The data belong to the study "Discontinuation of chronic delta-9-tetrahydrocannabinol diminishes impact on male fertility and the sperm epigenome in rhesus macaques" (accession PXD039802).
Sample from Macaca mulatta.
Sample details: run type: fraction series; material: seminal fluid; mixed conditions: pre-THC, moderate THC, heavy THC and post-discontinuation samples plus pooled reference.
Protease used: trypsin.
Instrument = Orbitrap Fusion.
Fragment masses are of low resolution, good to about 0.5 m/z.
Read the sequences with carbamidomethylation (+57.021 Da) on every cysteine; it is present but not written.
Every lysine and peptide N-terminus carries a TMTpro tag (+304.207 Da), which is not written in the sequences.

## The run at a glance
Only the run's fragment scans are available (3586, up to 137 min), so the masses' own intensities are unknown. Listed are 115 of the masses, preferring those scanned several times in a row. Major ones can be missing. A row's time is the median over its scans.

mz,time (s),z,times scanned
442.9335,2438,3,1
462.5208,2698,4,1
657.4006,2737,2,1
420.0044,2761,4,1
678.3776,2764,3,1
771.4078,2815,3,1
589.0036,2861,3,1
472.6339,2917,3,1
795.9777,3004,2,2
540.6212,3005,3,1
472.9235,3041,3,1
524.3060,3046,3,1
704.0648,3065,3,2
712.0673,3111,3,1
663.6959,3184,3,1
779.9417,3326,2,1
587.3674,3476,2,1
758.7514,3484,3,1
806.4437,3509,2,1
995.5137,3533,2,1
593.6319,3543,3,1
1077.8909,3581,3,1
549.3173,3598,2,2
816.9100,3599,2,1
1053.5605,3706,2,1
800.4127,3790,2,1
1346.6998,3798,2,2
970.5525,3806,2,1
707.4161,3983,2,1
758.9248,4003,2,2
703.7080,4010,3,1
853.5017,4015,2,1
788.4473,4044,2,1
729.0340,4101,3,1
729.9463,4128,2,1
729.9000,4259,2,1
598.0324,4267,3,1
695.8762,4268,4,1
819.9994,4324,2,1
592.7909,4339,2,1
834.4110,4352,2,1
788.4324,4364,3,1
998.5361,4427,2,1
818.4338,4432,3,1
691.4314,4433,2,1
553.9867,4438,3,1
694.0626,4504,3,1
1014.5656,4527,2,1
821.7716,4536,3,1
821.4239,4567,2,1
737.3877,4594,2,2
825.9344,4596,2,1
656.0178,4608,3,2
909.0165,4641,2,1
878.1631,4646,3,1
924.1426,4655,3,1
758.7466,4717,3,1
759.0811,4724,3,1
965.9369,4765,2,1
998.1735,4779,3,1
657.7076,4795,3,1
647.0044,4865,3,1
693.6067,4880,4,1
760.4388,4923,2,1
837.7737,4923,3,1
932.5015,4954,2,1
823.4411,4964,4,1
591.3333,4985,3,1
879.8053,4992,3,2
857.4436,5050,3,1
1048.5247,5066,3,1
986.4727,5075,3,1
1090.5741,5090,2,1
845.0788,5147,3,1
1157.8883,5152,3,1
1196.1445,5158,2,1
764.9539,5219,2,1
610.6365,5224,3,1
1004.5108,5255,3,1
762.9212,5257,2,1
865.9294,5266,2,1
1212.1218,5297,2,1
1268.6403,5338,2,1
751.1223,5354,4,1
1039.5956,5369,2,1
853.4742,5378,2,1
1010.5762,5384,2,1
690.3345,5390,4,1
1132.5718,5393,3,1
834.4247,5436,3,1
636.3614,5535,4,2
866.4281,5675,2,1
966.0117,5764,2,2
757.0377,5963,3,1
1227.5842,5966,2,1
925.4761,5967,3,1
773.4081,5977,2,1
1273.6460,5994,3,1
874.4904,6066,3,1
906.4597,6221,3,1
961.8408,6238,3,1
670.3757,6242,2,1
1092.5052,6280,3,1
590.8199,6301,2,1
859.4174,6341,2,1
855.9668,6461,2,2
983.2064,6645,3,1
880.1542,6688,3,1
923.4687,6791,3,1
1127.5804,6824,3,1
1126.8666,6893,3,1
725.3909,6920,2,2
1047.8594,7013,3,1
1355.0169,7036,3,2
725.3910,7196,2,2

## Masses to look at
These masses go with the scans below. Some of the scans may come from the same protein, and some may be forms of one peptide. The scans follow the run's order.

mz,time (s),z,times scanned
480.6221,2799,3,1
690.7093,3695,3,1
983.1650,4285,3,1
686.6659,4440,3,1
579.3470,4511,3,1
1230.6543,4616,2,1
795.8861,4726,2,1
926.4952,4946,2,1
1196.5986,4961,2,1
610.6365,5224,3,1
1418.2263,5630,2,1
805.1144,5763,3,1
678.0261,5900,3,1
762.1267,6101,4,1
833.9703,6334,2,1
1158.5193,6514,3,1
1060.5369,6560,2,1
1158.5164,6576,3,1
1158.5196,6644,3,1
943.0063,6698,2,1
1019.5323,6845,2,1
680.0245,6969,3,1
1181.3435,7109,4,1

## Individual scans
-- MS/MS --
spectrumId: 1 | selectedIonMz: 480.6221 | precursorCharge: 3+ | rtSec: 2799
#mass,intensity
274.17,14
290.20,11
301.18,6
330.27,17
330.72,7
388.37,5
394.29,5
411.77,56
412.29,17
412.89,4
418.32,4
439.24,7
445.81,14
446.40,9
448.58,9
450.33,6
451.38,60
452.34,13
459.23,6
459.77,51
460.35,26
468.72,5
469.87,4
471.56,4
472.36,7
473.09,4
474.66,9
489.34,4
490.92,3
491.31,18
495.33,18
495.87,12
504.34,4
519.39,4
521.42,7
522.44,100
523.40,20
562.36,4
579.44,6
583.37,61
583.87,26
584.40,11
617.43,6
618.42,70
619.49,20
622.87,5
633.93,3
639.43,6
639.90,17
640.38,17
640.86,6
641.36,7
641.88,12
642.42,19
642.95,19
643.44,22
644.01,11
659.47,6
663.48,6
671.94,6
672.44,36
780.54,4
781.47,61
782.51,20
Putative IDs:
1. LAEYHAK (prob. 90%)
From: Apolipoprotein A-I (APOA1, F7FQM7)
Matched peaks: y1 at 451.38, y2 at 522.44, y3 at 659.47, y3^2+ at 330.27, y4^2+ at 411.77, b1 at 418.32, b2 at 489.34, b3 at 618.42, b4 at 781.47, b5^2+ at 459.77, b6^2+ at 495.33, y3-17 at 642.42, y1 13C at 452.34, y2 13C at 523.40, b3 13C at 619.49, b4 13C at 782.51

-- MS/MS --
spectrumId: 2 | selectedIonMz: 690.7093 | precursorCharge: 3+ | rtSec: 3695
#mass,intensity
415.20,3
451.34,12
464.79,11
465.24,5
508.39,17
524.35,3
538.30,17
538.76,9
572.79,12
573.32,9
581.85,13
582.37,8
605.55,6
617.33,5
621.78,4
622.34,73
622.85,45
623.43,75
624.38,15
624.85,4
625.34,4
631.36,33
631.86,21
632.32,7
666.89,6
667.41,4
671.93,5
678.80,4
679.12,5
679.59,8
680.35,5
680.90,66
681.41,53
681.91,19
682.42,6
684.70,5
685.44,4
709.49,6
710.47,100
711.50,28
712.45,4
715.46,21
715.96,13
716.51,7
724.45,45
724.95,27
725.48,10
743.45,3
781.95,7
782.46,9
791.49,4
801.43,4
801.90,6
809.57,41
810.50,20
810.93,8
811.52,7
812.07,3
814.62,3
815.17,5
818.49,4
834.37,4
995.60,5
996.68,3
Putative IDs:
1. DHSGQVFSVVSN(deam)GK (prob. 95%)
From: Thrombospondin-1 (THBS1, F6WIY2)
Matched peaks: y1 at 451.34, y2 at 508.39, y3 at 623.43, y4 at 710.47, y5 at 809.57, y7 at 995.60, b6^2+ at 464.79, b7^2+ at 538.30, b8^2+ at 581.85, b9^2+ at 631.36, b10^2+ at 680.90, b11^2+ at 724.45, b12^2+ at 781.95, y5-18 at 791.49, b9-18^2+ at 622.34, b11-18^2+ at 715.46, y3 13C at 624.38, y4 13C at 711.50, y7 13C at 996.68

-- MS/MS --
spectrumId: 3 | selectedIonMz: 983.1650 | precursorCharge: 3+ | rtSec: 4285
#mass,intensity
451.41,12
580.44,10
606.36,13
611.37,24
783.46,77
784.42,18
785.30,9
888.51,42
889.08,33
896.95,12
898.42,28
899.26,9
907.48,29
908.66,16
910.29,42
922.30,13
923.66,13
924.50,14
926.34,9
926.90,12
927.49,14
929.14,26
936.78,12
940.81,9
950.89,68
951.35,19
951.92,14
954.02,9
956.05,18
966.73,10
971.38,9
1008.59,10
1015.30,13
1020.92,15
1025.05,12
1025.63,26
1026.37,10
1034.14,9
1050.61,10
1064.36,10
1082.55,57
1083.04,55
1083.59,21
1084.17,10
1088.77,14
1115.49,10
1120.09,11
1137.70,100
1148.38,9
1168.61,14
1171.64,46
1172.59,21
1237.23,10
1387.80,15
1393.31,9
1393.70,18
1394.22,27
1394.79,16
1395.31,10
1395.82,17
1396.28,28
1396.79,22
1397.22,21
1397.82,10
Putative IDs: no peptide assigned

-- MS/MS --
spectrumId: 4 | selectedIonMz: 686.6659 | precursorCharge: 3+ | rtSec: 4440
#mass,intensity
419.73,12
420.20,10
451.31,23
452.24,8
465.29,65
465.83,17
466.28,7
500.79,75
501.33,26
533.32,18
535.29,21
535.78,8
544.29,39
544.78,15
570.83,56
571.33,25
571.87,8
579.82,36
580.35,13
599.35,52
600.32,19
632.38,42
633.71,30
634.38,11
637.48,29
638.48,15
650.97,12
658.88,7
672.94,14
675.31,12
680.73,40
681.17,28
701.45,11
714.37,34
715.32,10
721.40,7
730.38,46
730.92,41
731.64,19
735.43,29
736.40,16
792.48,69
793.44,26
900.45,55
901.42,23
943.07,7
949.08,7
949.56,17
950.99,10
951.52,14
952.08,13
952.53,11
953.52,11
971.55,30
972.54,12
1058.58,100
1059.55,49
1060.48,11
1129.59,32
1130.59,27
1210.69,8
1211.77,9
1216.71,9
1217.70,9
Putative IDs:
1. EVVCHASAWDFYNR (prob. 99%)
From: Angiotensin-converting enzyme (ACE, A0A1D5R9B8)
Matched peaks: y3 at 452.24, y4 at 599.35, y5 at 714.37, y6 at 900.45, y7 at 971.55, y8 at 1058.58, y9 at 1129.59, y10^2+ at 633.71, b2 at 533.32, b3 at 632.38, b4 at 792.48, b5^2+ at 465.29, b6^2+ at 500.79, b7^2+ at 544.29, b8^2+ at 579.82, b9^2+ at 672.94, b10^2+ at 730.38, b7-18^2+ at 535.29, b8-18^2+ at 570.83, b10-18^2+ at 721.40, p-18^3+ at 680.73, y4 13C at 600.32, y5 13C at 715.32, b4 13C at 793.44, y6 13C at 901.42, y7 13C at 972.54, y8 13C at 1059.55, y9 13C at 1130.59

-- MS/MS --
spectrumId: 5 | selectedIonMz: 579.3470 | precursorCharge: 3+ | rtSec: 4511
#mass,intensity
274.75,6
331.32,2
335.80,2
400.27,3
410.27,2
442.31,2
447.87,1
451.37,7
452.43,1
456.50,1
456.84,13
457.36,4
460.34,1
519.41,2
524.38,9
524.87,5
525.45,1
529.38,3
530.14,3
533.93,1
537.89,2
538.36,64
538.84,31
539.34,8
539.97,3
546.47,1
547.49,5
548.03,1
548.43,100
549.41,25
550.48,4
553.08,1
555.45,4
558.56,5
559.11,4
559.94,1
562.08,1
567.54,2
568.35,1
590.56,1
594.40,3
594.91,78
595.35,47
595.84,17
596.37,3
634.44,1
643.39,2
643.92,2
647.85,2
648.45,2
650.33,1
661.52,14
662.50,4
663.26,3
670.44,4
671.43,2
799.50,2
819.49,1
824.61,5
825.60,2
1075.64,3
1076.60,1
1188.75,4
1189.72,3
Putative IDs:
1. HIDELYLPK (prob. 99%)
From: Serpin domain-containing protein (EGK_18506, A0A5K1UMZ5)
Matched peaks: y1 at 451.37, y2 at 548.43, y2^2+ at 274.75, y3 at 661.52, y4 at 824.61, b1 at 442.31, b2 at 555.45, b3 at 670.44, b4 at 799.50, b4^2+ at 400.27, b5^2+ at 456.84, b6 at 1075.64, b6^2+ at 538.36, b7 at 1188.75, b7^2+ at 594.91, y6-18^2+ at 524.87, b6-18^2+ at 529.38, y1 13C at 452.43, y2 13C at 549.41, y3 13C at 662.50, b3 13C at 671.43, y4 13C at 825.60, b6 13C at 1076.60, b7 13C at 1189.72

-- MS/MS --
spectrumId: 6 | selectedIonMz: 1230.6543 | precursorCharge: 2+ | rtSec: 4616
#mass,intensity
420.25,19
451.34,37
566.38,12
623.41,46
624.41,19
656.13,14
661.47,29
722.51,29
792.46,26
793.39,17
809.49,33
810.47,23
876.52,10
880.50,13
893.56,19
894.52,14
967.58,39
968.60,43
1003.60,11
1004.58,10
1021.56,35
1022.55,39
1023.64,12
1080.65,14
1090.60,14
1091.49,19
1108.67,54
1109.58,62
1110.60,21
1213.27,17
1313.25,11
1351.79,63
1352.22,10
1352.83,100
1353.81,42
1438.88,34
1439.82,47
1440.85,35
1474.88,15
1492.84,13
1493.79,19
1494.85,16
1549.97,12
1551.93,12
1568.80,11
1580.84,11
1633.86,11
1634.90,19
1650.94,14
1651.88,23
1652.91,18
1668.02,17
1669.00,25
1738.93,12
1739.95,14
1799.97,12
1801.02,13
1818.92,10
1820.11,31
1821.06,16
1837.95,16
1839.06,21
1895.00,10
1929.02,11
Putative IDs:
1. DIQMTQSPSSLSASVGDK isolated at M+1 (prob. 65%)
2. DIQMTQ(deam)SPSSLSASVGDK (prob. 30%)
A deamidated peptide is hard to tell from a heavier isotope of the unmodified one.
From: IGKV1-33*01 (IGKV1-33, A0AA48P8N1)
Matched peaks for the first candidate: y1 at 451.34, y2 at 566.38, y3 at 623.41, y4 at 722.51, y5 at 809.49, y6 at 880.50, y7 at 967.58, y8 at 1080.65, y11 at 1351.79, y12 at 1438.88, y14 at 1668.02, b1 at 420.25, b3 at 661.47, b4 at 792.46, b5 at 893.56, b6 at 1021.56, b7 at 1108.67, b11 at 1492.84, b5-17 at 876.52, b6-18 at 1003.60, b7-18 at 1090.60, b7-17 at 1091.49, b11-18 at 1474.88, b13-17 at 1633.86, b15-18 at 1818.92, b13 or y14-17 at 1650.94, y3 13C at 624.41, b4 13C at 793.39, b5 13C at 894.52

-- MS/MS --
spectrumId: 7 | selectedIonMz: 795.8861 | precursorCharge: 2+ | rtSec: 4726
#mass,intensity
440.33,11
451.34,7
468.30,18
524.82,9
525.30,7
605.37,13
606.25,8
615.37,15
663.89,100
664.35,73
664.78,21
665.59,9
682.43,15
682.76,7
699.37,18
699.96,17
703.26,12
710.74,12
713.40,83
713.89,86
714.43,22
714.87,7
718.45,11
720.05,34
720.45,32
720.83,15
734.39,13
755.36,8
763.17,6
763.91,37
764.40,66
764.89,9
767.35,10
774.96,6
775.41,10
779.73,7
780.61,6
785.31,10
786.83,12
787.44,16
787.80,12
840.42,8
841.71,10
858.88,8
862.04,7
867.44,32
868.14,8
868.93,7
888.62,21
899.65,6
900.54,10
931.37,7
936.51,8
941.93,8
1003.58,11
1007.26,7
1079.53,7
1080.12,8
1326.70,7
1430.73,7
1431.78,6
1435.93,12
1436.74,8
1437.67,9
Putative IDs:
1. YHLGLCYDVM(ox) (prob. 99%)
From: Prostate and testis expressed 2 (PATE2, A0A1D5QFY0)
Matched peaks: y5 at 703.26, b1 at 468.30, b2 at 605.37, b3 at 718.45, b4 at 775.41, b5 at 888.62, b6^2+ at 524.82, b8 at 1326.70, b8^2+ at 663.89, b9^2+ at 713.40, y4-18 at 525.30, a1 at 440.33, p-18^2+ at 786.83

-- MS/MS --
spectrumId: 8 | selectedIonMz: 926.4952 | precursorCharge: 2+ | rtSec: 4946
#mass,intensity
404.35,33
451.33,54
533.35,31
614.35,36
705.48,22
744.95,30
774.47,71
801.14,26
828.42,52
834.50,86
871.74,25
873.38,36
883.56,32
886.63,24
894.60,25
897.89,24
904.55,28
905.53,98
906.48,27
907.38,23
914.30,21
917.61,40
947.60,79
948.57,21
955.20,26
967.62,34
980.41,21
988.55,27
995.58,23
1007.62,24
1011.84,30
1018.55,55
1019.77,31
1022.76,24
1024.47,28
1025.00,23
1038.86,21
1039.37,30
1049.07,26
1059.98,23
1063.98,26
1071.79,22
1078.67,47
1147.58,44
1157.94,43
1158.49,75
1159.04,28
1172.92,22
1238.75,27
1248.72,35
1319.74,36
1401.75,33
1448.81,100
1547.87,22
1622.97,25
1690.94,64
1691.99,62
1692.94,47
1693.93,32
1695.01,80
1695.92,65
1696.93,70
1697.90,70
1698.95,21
Putative IDs:
1. VEATEIMCYK (prob. 99%)
From: Prostate and testis expressed 2 (PATE2, A0A1D5QFY0)
Matched peaks: y1 at 451.33, y2 at 614.35, y3 at 774.47, y4 at 905.53, y5 at 1018.55, y6 at 1147.58, y7 at 1248.72, y8 at 1319.74, y9 at 1448.81, b1 at 404.35, b2 at 533.35, b4 at 705.48, b5 at 834.50, b6 at 947.60, b7 at 1078.67, b8 at 1238.75, b9 at 1401.75, p-18^2+ at 917.61, y4 13C at 906.48, b6 13C at 948.57

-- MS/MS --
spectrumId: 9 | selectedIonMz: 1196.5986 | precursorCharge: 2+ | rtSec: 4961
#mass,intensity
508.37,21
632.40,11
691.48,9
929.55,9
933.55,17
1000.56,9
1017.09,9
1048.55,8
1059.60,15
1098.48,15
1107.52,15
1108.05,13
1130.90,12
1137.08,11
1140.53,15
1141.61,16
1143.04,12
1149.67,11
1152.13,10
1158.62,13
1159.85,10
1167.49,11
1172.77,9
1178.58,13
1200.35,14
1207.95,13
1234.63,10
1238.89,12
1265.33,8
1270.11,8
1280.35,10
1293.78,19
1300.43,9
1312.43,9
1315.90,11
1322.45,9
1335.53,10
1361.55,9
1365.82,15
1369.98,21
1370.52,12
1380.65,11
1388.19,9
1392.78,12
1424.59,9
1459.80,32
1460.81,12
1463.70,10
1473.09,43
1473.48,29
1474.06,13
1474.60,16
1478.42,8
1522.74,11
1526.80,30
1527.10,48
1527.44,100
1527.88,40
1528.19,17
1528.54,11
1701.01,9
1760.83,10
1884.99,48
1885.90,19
Putative IDs:
1. EVVCHASAWDFYN(deam)GK (prob. 98%)
From: Angiotensin-converting enzyme (ACE, A0A1D5R9B8)
Matched peaks: y2 at 508.37, y5 at 933.55, y6 at 1048.55, y7 at 1234.63, y9 at 1392.78, y10 at 1463.70, y12 at 1760.83, b3 at 632.40, b5 at 929.55, b6 at 1000.56, b8 at 1158.62, b10 at 1459.80, b13 at 1884.99, b8-18 at 1140.53, a7 at 1059.60, b10 13C at 1460.81, b13 13C at 1885.90

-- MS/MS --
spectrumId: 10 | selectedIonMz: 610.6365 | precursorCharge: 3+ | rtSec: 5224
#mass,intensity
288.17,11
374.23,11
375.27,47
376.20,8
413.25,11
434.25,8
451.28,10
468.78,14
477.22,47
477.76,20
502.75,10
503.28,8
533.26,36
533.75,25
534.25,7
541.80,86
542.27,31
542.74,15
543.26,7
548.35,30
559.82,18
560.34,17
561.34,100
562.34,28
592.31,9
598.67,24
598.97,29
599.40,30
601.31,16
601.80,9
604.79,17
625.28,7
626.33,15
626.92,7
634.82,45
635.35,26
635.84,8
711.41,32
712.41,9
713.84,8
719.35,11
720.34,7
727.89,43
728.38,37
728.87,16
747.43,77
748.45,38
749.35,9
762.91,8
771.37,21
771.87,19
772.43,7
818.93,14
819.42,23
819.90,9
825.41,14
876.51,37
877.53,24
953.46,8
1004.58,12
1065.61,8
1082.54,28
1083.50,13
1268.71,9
Putative IDs:
1. ENYNQEWWSLR isolated at M+1 (prob. 99%)
From: Angiotensin-converting enzyme (ACE, A0A1D5R9B8)
Matched peaks: y2 at 288.17, y3 at 375.27, y4 at 561.34, y5 at 747.43, y5^2+ at 374.23, y6 at 876.51, y7 at 1004.58, y7^2+ at 502.75, y8^2+ at 559.82, b1 at 434.25, b2 at 548.35, b3 at 711.41, b4 at 825.41, b5 at 953.46, b5^2+ at 477.22, b6 at 1082.54, b6^2+ at 541.80, b7 at 1268.71, b7^2+ at 634.82, b8^2+ at 727.89, b9^2+ at 771.37, b6-17 at 1065.61, b10-18^2+ at 818.93, y3 13C at 376.20, y4 13C at 562.34, b3 13C at 712.41, y5 13C at 748.45, y6 13C at 877.53, b6 13C at 1083.50

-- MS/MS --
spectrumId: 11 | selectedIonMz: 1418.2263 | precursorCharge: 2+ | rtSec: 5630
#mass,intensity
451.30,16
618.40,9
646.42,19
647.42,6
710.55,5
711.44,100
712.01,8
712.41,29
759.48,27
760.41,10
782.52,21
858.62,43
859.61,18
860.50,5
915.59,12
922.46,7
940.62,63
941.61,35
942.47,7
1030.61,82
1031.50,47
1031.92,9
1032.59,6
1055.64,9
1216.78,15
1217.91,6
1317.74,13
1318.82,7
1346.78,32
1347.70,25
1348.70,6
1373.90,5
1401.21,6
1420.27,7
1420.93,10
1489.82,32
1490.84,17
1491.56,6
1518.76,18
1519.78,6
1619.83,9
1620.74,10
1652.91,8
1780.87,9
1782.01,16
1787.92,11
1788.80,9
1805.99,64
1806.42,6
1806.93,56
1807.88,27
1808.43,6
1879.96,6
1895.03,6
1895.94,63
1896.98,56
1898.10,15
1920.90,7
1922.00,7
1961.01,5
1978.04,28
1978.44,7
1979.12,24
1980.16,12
Putative IDs: no peptide assigned

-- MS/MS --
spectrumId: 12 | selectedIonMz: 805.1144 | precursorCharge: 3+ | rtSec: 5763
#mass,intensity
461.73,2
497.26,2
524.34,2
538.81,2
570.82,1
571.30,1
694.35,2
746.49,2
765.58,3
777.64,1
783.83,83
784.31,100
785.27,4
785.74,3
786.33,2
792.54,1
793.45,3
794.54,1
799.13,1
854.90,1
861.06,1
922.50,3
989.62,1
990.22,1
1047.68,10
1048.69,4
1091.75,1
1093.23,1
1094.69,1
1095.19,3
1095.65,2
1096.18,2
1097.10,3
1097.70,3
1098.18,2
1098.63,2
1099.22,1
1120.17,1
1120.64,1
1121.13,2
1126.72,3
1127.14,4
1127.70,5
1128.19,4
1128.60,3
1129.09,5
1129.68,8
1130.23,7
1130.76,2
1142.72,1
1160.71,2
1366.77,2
Putative IDs:
1. MEEVEAM(ox)LLPETLKR (prob. 90%)
From: Serpin domain-containing protein (EGK_18506, A0A5K1UMZ5)
Matched peaks: y6 at 1047.68, y6^2+ at 524.34, b4 at 793.45, b5 at 922.50, b4 13C at 794.54, y6 13C at 1048.69

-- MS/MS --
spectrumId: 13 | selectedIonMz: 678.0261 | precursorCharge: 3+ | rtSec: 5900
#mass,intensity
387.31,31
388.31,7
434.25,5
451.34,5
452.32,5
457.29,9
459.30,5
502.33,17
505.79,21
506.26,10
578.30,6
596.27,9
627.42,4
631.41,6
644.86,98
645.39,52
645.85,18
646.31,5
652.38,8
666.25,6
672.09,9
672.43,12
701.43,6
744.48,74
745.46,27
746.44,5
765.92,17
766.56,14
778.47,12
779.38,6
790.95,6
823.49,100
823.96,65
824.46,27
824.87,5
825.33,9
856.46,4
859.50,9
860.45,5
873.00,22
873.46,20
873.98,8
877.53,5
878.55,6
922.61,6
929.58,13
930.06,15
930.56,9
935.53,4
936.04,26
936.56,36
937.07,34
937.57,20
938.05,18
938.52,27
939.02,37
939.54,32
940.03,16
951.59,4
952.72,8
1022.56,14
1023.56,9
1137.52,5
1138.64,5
Putative IDs:
1. FSLSRDYDLEDVLR (prob. 99%)
From: Serpin domain-containing protein (EGK_18506, A0A5K1UMZ5)
Matched peaks: y3 at 387.31, y4 at 502.33, y5 at 631.41, y6 at 744.48, y7 at 859.50, y8 at 1022.56, y9 at 1137.52, y13^2+ at 790.95, b1 at 452.32, b3 at 652.38, b6^2+ at 505.79, b8^2+ at 644.86, b9^2+ at 701.43, b10^2+ at 765.92, b11^2+ at 823.49, b12^2+ at 873.00, b13^2+ at 929.58, b5-18 at 877.53, b5-17 at 878.55, p-18^3+ at 672.43, y3 13C at 388.31, y6 13C at 745.46, y7 13C at 860.45, y8 13C at 1023.56, y9 13C at 1138.64

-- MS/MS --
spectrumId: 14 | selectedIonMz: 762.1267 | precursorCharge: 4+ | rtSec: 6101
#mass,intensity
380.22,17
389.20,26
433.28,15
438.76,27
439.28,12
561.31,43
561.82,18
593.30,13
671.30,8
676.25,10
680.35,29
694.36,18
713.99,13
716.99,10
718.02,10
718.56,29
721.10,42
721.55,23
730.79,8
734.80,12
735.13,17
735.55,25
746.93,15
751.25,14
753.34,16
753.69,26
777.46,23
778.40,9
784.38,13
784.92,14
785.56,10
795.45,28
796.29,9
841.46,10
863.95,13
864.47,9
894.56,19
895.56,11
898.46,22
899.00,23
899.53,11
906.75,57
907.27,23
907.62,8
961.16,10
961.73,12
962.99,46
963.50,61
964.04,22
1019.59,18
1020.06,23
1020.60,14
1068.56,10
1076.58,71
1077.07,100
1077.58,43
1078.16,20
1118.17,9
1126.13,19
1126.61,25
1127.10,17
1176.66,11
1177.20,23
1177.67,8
Putative IDs:
1. QCTTVNLEDLVVAHHEMGHIQYF (prob. 99%)
From: Angiotensin-converting enzyme (ACE, A0A1D5R9B8)
Matched peaks: y12^2+ at 735.13, y13^2+ at 784.38, y15^2+ at 898.46, y16^2+ at 962.99, y17^2+ at 1019.59, y19^2+ at 1126.13, y20^2+ at 1176.66, b1 at 433.28, b2 at 593.30, b3 at 694.36, b4 at 795.45, b5 at 894.56, b21^3+ at 906.75, b4-18 at 777.46, y14^3+ or b7^2+ at 561.31, b4-18 13C at 778.40, b4 13C at 796.29

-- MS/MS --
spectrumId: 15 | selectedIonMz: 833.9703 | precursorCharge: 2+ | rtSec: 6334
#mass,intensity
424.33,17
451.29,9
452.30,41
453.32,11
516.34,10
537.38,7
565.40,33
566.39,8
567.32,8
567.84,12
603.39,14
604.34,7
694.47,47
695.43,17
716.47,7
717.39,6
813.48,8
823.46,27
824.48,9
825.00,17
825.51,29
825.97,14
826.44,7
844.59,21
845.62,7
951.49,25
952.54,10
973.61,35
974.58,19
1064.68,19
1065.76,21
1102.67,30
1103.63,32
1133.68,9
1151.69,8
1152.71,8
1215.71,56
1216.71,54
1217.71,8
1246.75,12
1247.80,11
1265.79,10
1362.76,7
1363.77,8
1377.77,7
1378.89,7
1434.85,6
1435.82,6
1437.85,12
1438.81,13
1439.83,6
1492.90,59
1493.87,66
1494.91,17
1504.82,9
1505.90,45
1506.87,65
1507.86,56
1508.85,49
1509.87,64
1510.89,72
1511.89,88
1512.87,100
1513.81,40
Putative IDs:
1. FIEEQLSLLDR (prob. 99%)
From: Serpin domain-containing protein (EGK_18506, A0A5K1UMZ5)
Matched peaks: y4 at 516.34, y5 at 603.39, y6 at 716.47, y7 at 844.59, y8 at 973.61, y9 at 1102.67, y10 at 1215.71, b1 at 452.30, b2 at 565.40, b3 at 694.47, b4 at 823.46, b5 at 951.49, b6 at 1064.68, b7 at 1151.69, b9 at 1377.77, b10 at 1492.90, b7-18 at 1133.68, b8-18 at 1246.75, a1 at 424.33, a2 at 537.38, p-18^2+ at 825.00, b1 13C at 453.32, b2 13C at 566.39, y5 13C at 604.34, b3 13C at 695.43, b4 13C at 824.48, y7 13C at 845.62, b5 13C at 952.54, y8 13C at 974.58, y10 13C at 1216.71, b8-18 13C at 1247.80, b9 13C at 1378.89, b10 13C at 1493.87

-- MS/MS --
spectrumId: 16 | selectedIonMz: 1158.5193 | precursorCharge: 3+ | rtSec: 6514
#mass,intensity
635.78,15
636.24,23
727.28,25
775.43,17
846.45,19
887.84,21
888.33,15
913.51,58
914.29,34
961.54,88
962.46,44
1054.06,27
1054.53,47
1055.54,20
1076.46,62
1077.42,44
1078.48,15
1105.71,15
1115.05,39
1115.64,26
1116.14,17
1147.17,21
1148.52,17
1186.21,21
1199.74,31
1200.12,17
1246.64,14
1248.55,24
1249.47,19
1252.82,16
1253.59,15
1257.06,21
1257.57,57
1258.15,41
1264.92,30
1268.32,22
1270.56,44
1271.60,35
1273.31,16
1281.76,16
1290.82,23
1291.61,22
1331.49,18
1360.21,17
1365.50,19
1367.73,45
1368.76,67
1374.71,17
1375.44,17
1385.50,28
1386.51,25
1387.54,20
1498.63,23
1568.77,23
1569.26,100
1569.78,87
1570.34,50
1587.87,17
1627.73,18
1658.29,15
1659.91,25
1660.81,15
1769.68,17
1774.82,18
Putative IDs:
1. INENADGSFDYGLFQIN(deam)GHYWCNDYR (prob. 95%)
From: Glycosyl hydrolases family 22 (GH22) domain-containing protein (EGK_08423, A0A8J8XDR6)
Matched peaks: y5 at 727.28, y6 at 913.51, y7 at 1076.46, y9 at 1270.56, y9^2+ at 635.78, y10 at 1385.50, y11 at 1498.63, y13^2+ at 887.84, y16^2+ at 1054.06, y20^2+ at 1257.06, b4 at 775.43, b5 at 846.45, b6 at 961.54, b8 at 1105.71, b10 at 1367.73, b12 at 1587.87, b19^2+ at 1199.74, b24^2+ at 1568.77, b12-18 at 1569.78, b6 13C at 962.46, y7 13C at 1077.42, y9 13C at 1271.60, y10 13C at 1386.51

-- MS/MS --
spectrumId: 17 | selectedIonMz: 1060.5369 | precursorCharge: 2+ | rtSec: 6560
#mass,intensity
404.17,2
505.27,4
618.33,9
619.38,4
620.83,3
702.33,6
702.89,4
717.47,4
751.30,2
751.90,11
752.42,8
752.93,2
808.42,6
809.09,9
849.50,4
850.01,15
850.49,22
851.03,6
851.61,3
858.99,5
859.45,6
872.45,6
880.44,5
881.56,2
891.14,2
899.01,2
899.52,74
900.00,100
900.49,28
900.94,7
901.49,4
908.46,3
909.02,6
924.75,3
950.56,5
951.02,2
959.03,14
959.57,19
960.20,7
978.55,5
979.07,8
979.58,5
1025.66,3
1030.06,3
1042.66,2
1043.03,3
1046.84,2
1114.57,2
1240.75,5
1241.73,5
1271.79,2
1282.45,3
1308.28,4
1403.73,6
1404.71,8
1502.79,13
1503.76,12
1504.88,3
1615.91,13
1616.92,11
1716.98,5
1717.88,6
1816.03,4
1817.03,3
Putative IDs:
1. QSCAVENFYVLTVTGQ (prob. 90%)
From: Prostate and testis expressed 2 (PATE2, A0A1D5QFY0)
Matched peaks: y4 at 404.17, y5 at 505.27, y6 at 618.33, y7 at 717.47, y8 at 880.44, b4 at 751.30, b5 at 850.49, b8 at 1240.75, b9 at 1403.73, b10 at 1502.79, b11 at 1615.91, b12 at 1716.98, b13 at 1816.03, y6 13C at 619.38, y8 13C at 881.56, b10 13C at 1503.76, b11 13C at 1616.92, b12 13C at 1717.88, b13 13C at 1817.03

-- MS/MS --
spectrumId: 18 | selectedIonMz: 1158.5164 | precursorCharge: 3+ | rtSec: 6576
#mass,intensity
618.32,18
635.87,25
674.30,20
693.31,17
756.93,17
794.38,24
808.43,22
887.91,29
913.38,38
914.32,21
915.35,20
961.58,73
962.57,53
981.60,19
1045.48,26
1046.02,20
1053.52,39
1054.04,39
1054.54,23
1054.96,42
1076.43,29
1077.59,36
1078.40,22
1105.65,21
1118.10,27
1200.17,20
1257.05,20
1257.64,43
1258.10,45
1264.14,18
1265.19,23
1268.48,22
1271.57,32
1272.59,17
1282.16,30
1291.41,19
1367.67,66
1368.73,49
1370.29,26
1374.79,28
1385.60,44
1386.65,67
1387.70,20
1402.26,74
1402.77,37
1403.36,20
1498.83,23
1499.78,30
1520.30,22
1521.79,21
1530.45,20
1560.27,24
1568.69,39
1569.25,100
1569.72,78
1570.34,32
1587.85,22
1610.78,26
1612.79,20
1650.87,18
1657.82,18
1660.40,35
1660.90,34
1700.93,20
Same precursor as scan 16. Recurring here: scan 16's b12, b24^2+, y6, y7, y9^2+, y10, y16^2+ and y20^2+.
Putative IDs:
1. INENADGSFDYGLFQIN(deam)GHYWCNDYR (prob. 60%)
2. INENADGSFDYGLFQINGHYWCN(deam)DYR (prob. 25%)
3. anything else (prob. 15%)
Localization is not certain.
From: Glycosyl hydrolases family 22 (GH22) domain-containing protein (EGK_08423, A0A8J8XDR6)
Matched peaks for the first candidate: y6 at 913.38, y7 at 1076.43, y9^2+ at 635.87, y10 at 1385.60, y10^2+ at 693.31, y16^2+ at 1054.04, y20^2+ at 1257.05, y24^3+ at 981.60, b6 at 961.58, b8 at 1105.65, b10 at 1367.67, b12 at 1587.85, b13 at 1700.93, b24^2+ at 1568.69, b12-18 at 1569.72, y6 13C at 914.32, b6 13C at 962.57, b10 13C at 1368.73

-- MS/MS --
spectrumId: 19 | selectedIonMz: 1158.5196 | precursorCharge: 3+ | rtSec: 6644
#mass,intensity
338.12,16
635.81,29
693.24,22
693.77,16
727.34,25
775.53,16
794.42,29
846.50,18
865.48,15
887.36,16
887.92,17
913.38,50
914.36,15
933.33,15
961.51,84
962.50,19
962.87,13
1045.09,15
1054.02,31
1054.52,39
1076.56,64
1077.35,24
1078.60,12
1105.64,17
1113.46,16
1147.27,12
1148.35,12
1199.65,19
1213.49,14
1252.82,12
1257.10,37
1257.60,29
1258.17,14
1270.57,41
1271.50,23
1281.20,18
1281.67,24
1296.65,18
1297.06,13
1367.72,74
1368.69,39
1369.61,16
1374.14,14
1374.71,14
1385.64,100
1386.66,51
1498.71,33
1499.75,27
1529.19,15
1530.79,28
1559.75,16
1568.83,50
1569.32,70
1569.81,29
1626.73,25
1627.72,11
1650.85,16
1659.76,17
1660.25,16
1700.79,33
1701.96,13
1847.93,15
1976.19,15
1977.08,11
The same precursor as scan 16, but 2 min later. The peaks in common include scan 16's y7, y9, y9^2+, y10, y11, y13^2+, y16^2+ and y20^2+.
Putative IDs:
1. INENADGSFDYGLFQIN(deam)GHYWCNDYR (prob. 98%)
From: Glycosyl hydrolases family 22 (GH22) domain-containing protein (EGK_08423, A0A8J8XDR6)
Matched peaks: y2 at 338.12, y5 at 727.34, y6 at 913.38, y7 at 1076.56, y8 at 1213.49, y9 at 1270.57, y9^2+ at 635.81, y10 at 1385.64, y10^2+ at 693.24, y11 at 1498.71, y12 at 1626.73, y13^2+ at 887.36, y16^2+ at 1054.02, y20^2+ at 1257.10, b4 at 775.53, b5 at 846.50, b6 at 961.51, b8 at 1105.64, b10 at 1367.72, b11 at 1530.79, b12^2+ at 794.42, b13 at 1700.79, b14 at 1847.93, b19^2+ at 1199.65, b20^2+ at 1281.20, b21^2+ at 1374.14, b24^2+ at 1568.83, b16^2+ or y16-18^2+ at 1045.09, a12 or b24-18^2+ at 1559.75, y6 13C at 914.36, b6 13C at 962.50, y9 13C at 1271.50, b10 13C at 1368.69, y10 13C at 1386.66, y11 13C at 1499.75, y12 13C at 1627.72, b13 13C at 1701.96

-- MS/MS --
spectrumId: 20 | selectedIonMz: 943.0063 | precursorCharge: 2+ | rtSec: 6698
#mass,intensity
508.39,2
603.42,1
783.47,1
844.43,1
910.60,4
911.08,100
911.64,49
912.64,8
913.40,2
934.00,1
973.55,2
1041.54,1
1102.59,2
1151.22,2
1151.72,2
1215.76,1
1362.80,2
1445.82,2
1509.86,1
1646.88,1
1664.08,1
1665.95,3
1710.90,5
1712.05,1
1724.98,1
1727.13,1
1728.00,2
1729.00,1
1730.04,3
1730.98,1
Against scan 15, this peptide measures about 218.07 Da heavier. Shared peaks include scan 15's y5 and y8. Shifted by that mass: that scan's b2 to 783.47 (b4 here), b4 to 1041.54 (b6 here), b10 to 1710.90 (b12 here).
Putative IDs:
1. AM(ox)FIEEQLSLLDR (prob. 90%)
From: Serpin domain-containing protein (EGK_18506, A0A5K1UMZ5)
Matched peaks: y5 at 603.42, y8 at 973.55, y11 at 1362.80, b4 at 783.47, b6 at 1041.54, b12 at 1710.90, b12 13C at 1712.05

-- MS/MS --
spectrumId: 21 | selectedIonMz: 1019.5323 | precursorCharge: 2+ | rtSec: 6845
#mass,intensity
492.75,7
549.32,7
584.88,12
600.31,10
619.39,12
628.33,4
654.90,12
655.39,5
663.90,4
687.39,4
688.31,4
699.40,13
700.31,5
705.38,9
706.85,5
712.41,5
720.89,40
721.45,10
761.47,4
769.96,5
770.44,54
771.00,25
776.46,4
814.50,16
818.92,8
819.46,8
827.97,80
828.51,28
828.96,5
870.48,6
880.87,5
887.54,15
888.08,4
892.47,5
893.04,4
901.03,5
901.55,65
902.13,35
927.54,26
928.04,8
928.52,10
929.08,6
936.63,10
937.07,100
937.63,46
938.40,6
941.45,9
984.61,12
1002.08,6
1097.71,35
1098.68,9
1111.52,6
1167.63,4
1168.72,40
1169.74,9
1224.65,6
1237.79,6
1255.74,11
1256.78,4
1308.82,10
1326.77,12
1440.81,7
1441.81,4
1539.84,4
Putative IDs:
1. GTHVDLGLASANVDFAF (prob. 99%)
From: Serpin domain-containing protein (EGK_18506, A0A5K1UMZ5)
Matched peaks: y6 at 712.41, y8 at 870.48, y9 at 941.45, y11 at 1111.52, y12 at 1224.65, b3 at 600.31, b4 at 699.40, b5 at 814.50, b6 at 927.54, b7 at 984.61, b8 at 1097.71, b9 at 1168.72, b9^2+ at 584.88, b10 at 1255.74, b11 at 1326.77, b12 at 1440.81, b12^2+ at 720.89, b13 at 1539.84, b13^2+ at 770.44, b14^2+ at 827.97, b15^2+ at 901.55, b16^2+ at 937.07, b10-18 at 1237.79, b11-18 at 1308.82, b4 13C at 700.31, b8 13C at 1098.68, b9 13C at 1169.74, b10 13C at 1256.78, b12 13C at 1441.81

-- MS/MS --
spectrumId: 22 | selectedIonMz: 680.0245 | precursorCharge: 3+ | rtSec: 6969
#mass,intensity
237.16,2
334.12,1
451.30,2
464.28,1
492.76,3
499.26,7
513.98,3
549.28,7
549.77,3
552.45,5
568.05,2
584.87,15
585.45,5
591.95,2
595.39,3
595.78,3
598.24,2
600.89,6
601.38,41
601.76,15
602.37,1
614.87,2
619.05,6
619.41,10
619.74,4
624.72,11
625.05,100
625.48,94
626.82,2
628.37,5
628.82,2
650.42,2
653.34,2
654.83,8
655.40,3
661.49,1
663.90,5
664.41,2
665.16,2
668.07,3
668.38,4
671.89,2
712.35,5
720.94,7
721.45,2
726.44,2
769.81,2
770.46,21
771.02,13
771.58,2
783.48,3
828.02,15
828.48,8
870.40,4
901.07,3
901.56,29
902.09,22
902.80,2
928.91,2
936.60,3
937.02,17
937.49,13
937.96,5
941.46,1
The same neutral mass as scan 21, in a different charge state, but 2 min later. Shared peaks include that scan's b12^2+, b13^2+, b14^2+, b15^2+, b16^2+, y6, y8 and y9.
Putative IDs:
1. GTHVDLGLASANVDFAF (prob. 99%)
From: Serpin domain-containing protein (EGK_18506, A0A5K1UMZ5)
Matched peaks: y2 at 237.16, y4 at 499.26, y6 at 712.35, y7 at 783.48, y8 at 870.40, y9 at 941.46, b8^2+ at 549.28, b9^2+ at 584.87, b10^2+ at 628.37, b11^2+ at 663.90, b12^2+ at 720.94, b13^2+ at 770.46, b14^2+ at 828.02, b15^2+ at 901.56, b16^2+ at 937.02, b10-18^2+ at 619.41, b11-18^2+ at 654.83

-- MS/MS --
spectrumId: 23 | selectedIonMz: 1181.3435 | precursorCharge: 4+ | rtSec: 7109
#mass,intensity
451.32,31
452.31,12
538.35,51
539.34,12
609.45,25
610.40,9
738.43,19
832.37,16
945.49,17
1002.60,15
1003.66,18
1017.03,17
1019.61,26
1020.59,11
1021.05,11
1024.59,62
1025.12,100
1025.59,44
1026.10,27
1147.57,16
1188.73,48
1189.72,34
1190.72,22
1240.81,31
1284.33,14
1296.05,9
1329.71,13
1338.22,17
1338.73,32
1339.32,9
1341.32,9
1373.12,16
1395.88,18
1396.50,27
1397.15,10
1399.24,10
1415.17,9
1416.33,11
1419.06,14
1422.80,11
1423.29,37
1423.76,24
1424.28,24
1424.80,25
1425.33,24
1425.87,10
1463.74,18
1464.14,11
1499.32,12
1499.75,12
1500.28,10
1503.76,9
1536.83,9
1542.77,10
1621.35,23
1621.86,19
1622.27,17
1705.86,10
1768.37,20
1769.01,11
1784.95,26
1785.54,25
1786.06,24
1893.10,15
Putative IDs:
1. QNGEVLGWPEYQWRPPLPDN(deam)YPEGIDLVTDEAEASK (prob. 75%)
2. QNGEVLGWPEYQWR(cit)PPLPDNYPEGIDLVTDEAEASK (prob. 10%)
3. anything else (prob. 15%)
Localization is not certain.
From: Angiotensin-converting enzyme (ACE, A0A1D5R9B8), if the peptide is right
Matched peaks for the first candidate: y1 at 451.32, y2 at 538.35, y3 at 609.45, y4 at 738.43, y16^2+ at 1021.05, y22^2+ at 1338.22, y23^2+ at 1416.33, b5 at 832.37, b6 at 945.49, b7 at 1002.60, b8 at 1188.73, b12 at 1705.86, b14^2+ at 1024.59, b19^2+ at 1284.33, b21^2+ at 1423.29, b25^2+ at 1621.35, b28^2+ at 1784.95, b30^2+ at 1893.10, y11-18 at 1463.74, y20^2+ or y29^3+ at 1240.81, y1 13C at 452.31, y2 13C at 539.34, y3 13C at 610.40, b8 13C at 1189.72

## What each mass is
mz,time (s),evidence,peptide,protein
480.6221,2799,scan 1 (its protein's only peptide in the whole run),LAEYHAK,APOA1 (rests on one peptide)
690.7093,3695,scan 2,DHSGQVFSVVSN(deam)GK,THBS1
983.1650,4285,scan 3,unassigned,-
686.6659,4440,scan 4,EVVCHASAWDFYNR,ACE
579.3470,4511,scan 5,HIDELYLPK,Serpin domain-containing protein (A0A5K1UMZ5)
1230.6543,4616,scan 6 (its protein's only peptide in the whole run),DIQMTQSPSSLSASVGDK isolated at M+1 (uncertain),IGKV1-33 (rests on one peptide)
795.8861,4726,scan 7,YHLGLCYDVM(ox),PATE2
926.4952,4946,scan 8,VEATEIMCYK,PATE2
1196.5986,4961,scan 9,EVVCHASAWDFYN(deam)GK,ACE
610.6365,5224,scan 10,ENYNQEWWSLR isolated at M+1,ACE
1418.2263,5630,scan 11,unassigned,-
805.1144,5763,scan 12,MEEVEAM(ox)LLPETLKR,Serpin domain-containing protein (A0A5K1UMZ5)
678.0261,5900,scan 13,FSLSRDYDLEDVLR,Serpin domain-containing protein (A0A5K1UMZ5)
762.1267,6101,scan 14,QCTTVNLEDLVVAHHEMGHIQYF,ACE
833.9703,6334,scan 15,FIEEQLSLLDR,Serpin domain-containing protein (A0A5K1UMZ5)
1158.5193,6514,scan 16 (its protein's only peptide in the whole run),INENADGSFDYGLFQIN(deam)GHYWCNDYR,Glycosyl hydrolases family 22 (GH22) domain-containing protein (A0A8J8XDR6) (rests on one peptide)
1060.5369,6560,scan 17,QSCAVENFYVLTVTGQ,PATE2
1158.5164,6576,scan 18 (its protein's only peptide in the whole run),INENADGSFDYGLFQIN(deam)GHYWCNDYR (site uncertain),Glycosyl hydrolases family 22 (GH22) domain-containing protein (A0A8J8XDR6) (rests on one peptide)
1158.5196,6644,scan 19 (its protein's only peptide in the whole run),INENADGSFDYGLFQIN(deam)GHYWCNDYR,Glycosyl hydrolases family 22 (GH22) domain-containing protein (A0A8J8XDR6) (rests on one peptide)
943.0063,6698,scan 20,AM(ox)FIEEQLSLLDR,Serpin domain-containing protein (A0A5K1UMZ5)
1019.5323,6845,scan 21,GTHVDLGLASANVDFAF,Serpin domain-containing protein (A0A5K1UMZ5)
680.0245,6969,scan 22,GTHVDLGLASANVDFAF,Serpin domain-containing protein (A0A5K1UMZ5)
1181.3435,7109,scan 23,QNGEVLGWPEYQWRPPLPDN(deam)YPEGIDLVTDEAEASK (uncertain),"ACE, if the peptide is right"

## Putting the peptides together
- Scans 4, 9, 10 and 14: 4 peptides of Angiotensin-converting enzyme (ACE, A0A1D5R9B8). These scans cover residues 357-370, 955-969, 975-997 and 1085-1095 of its 1307 residues. Scan 23 may belong here too.
- Scans 5, 12, 13, 15, 20, 21 and 22: 6 peptides of Serpin domain-containing protein (EGK_18506, A0A5K1UMZ5). These scans cover residues 67-83, 165-177, 309-323 and 332-354 of its 448 residues.
- Scans 7, 8 and 17: 3 peptides of Prostate and testis expressed 2 (PATE2, A0A1D5QFY0). These scans cover residues 41-50, 54-63 and 72-87 of its 130 residues.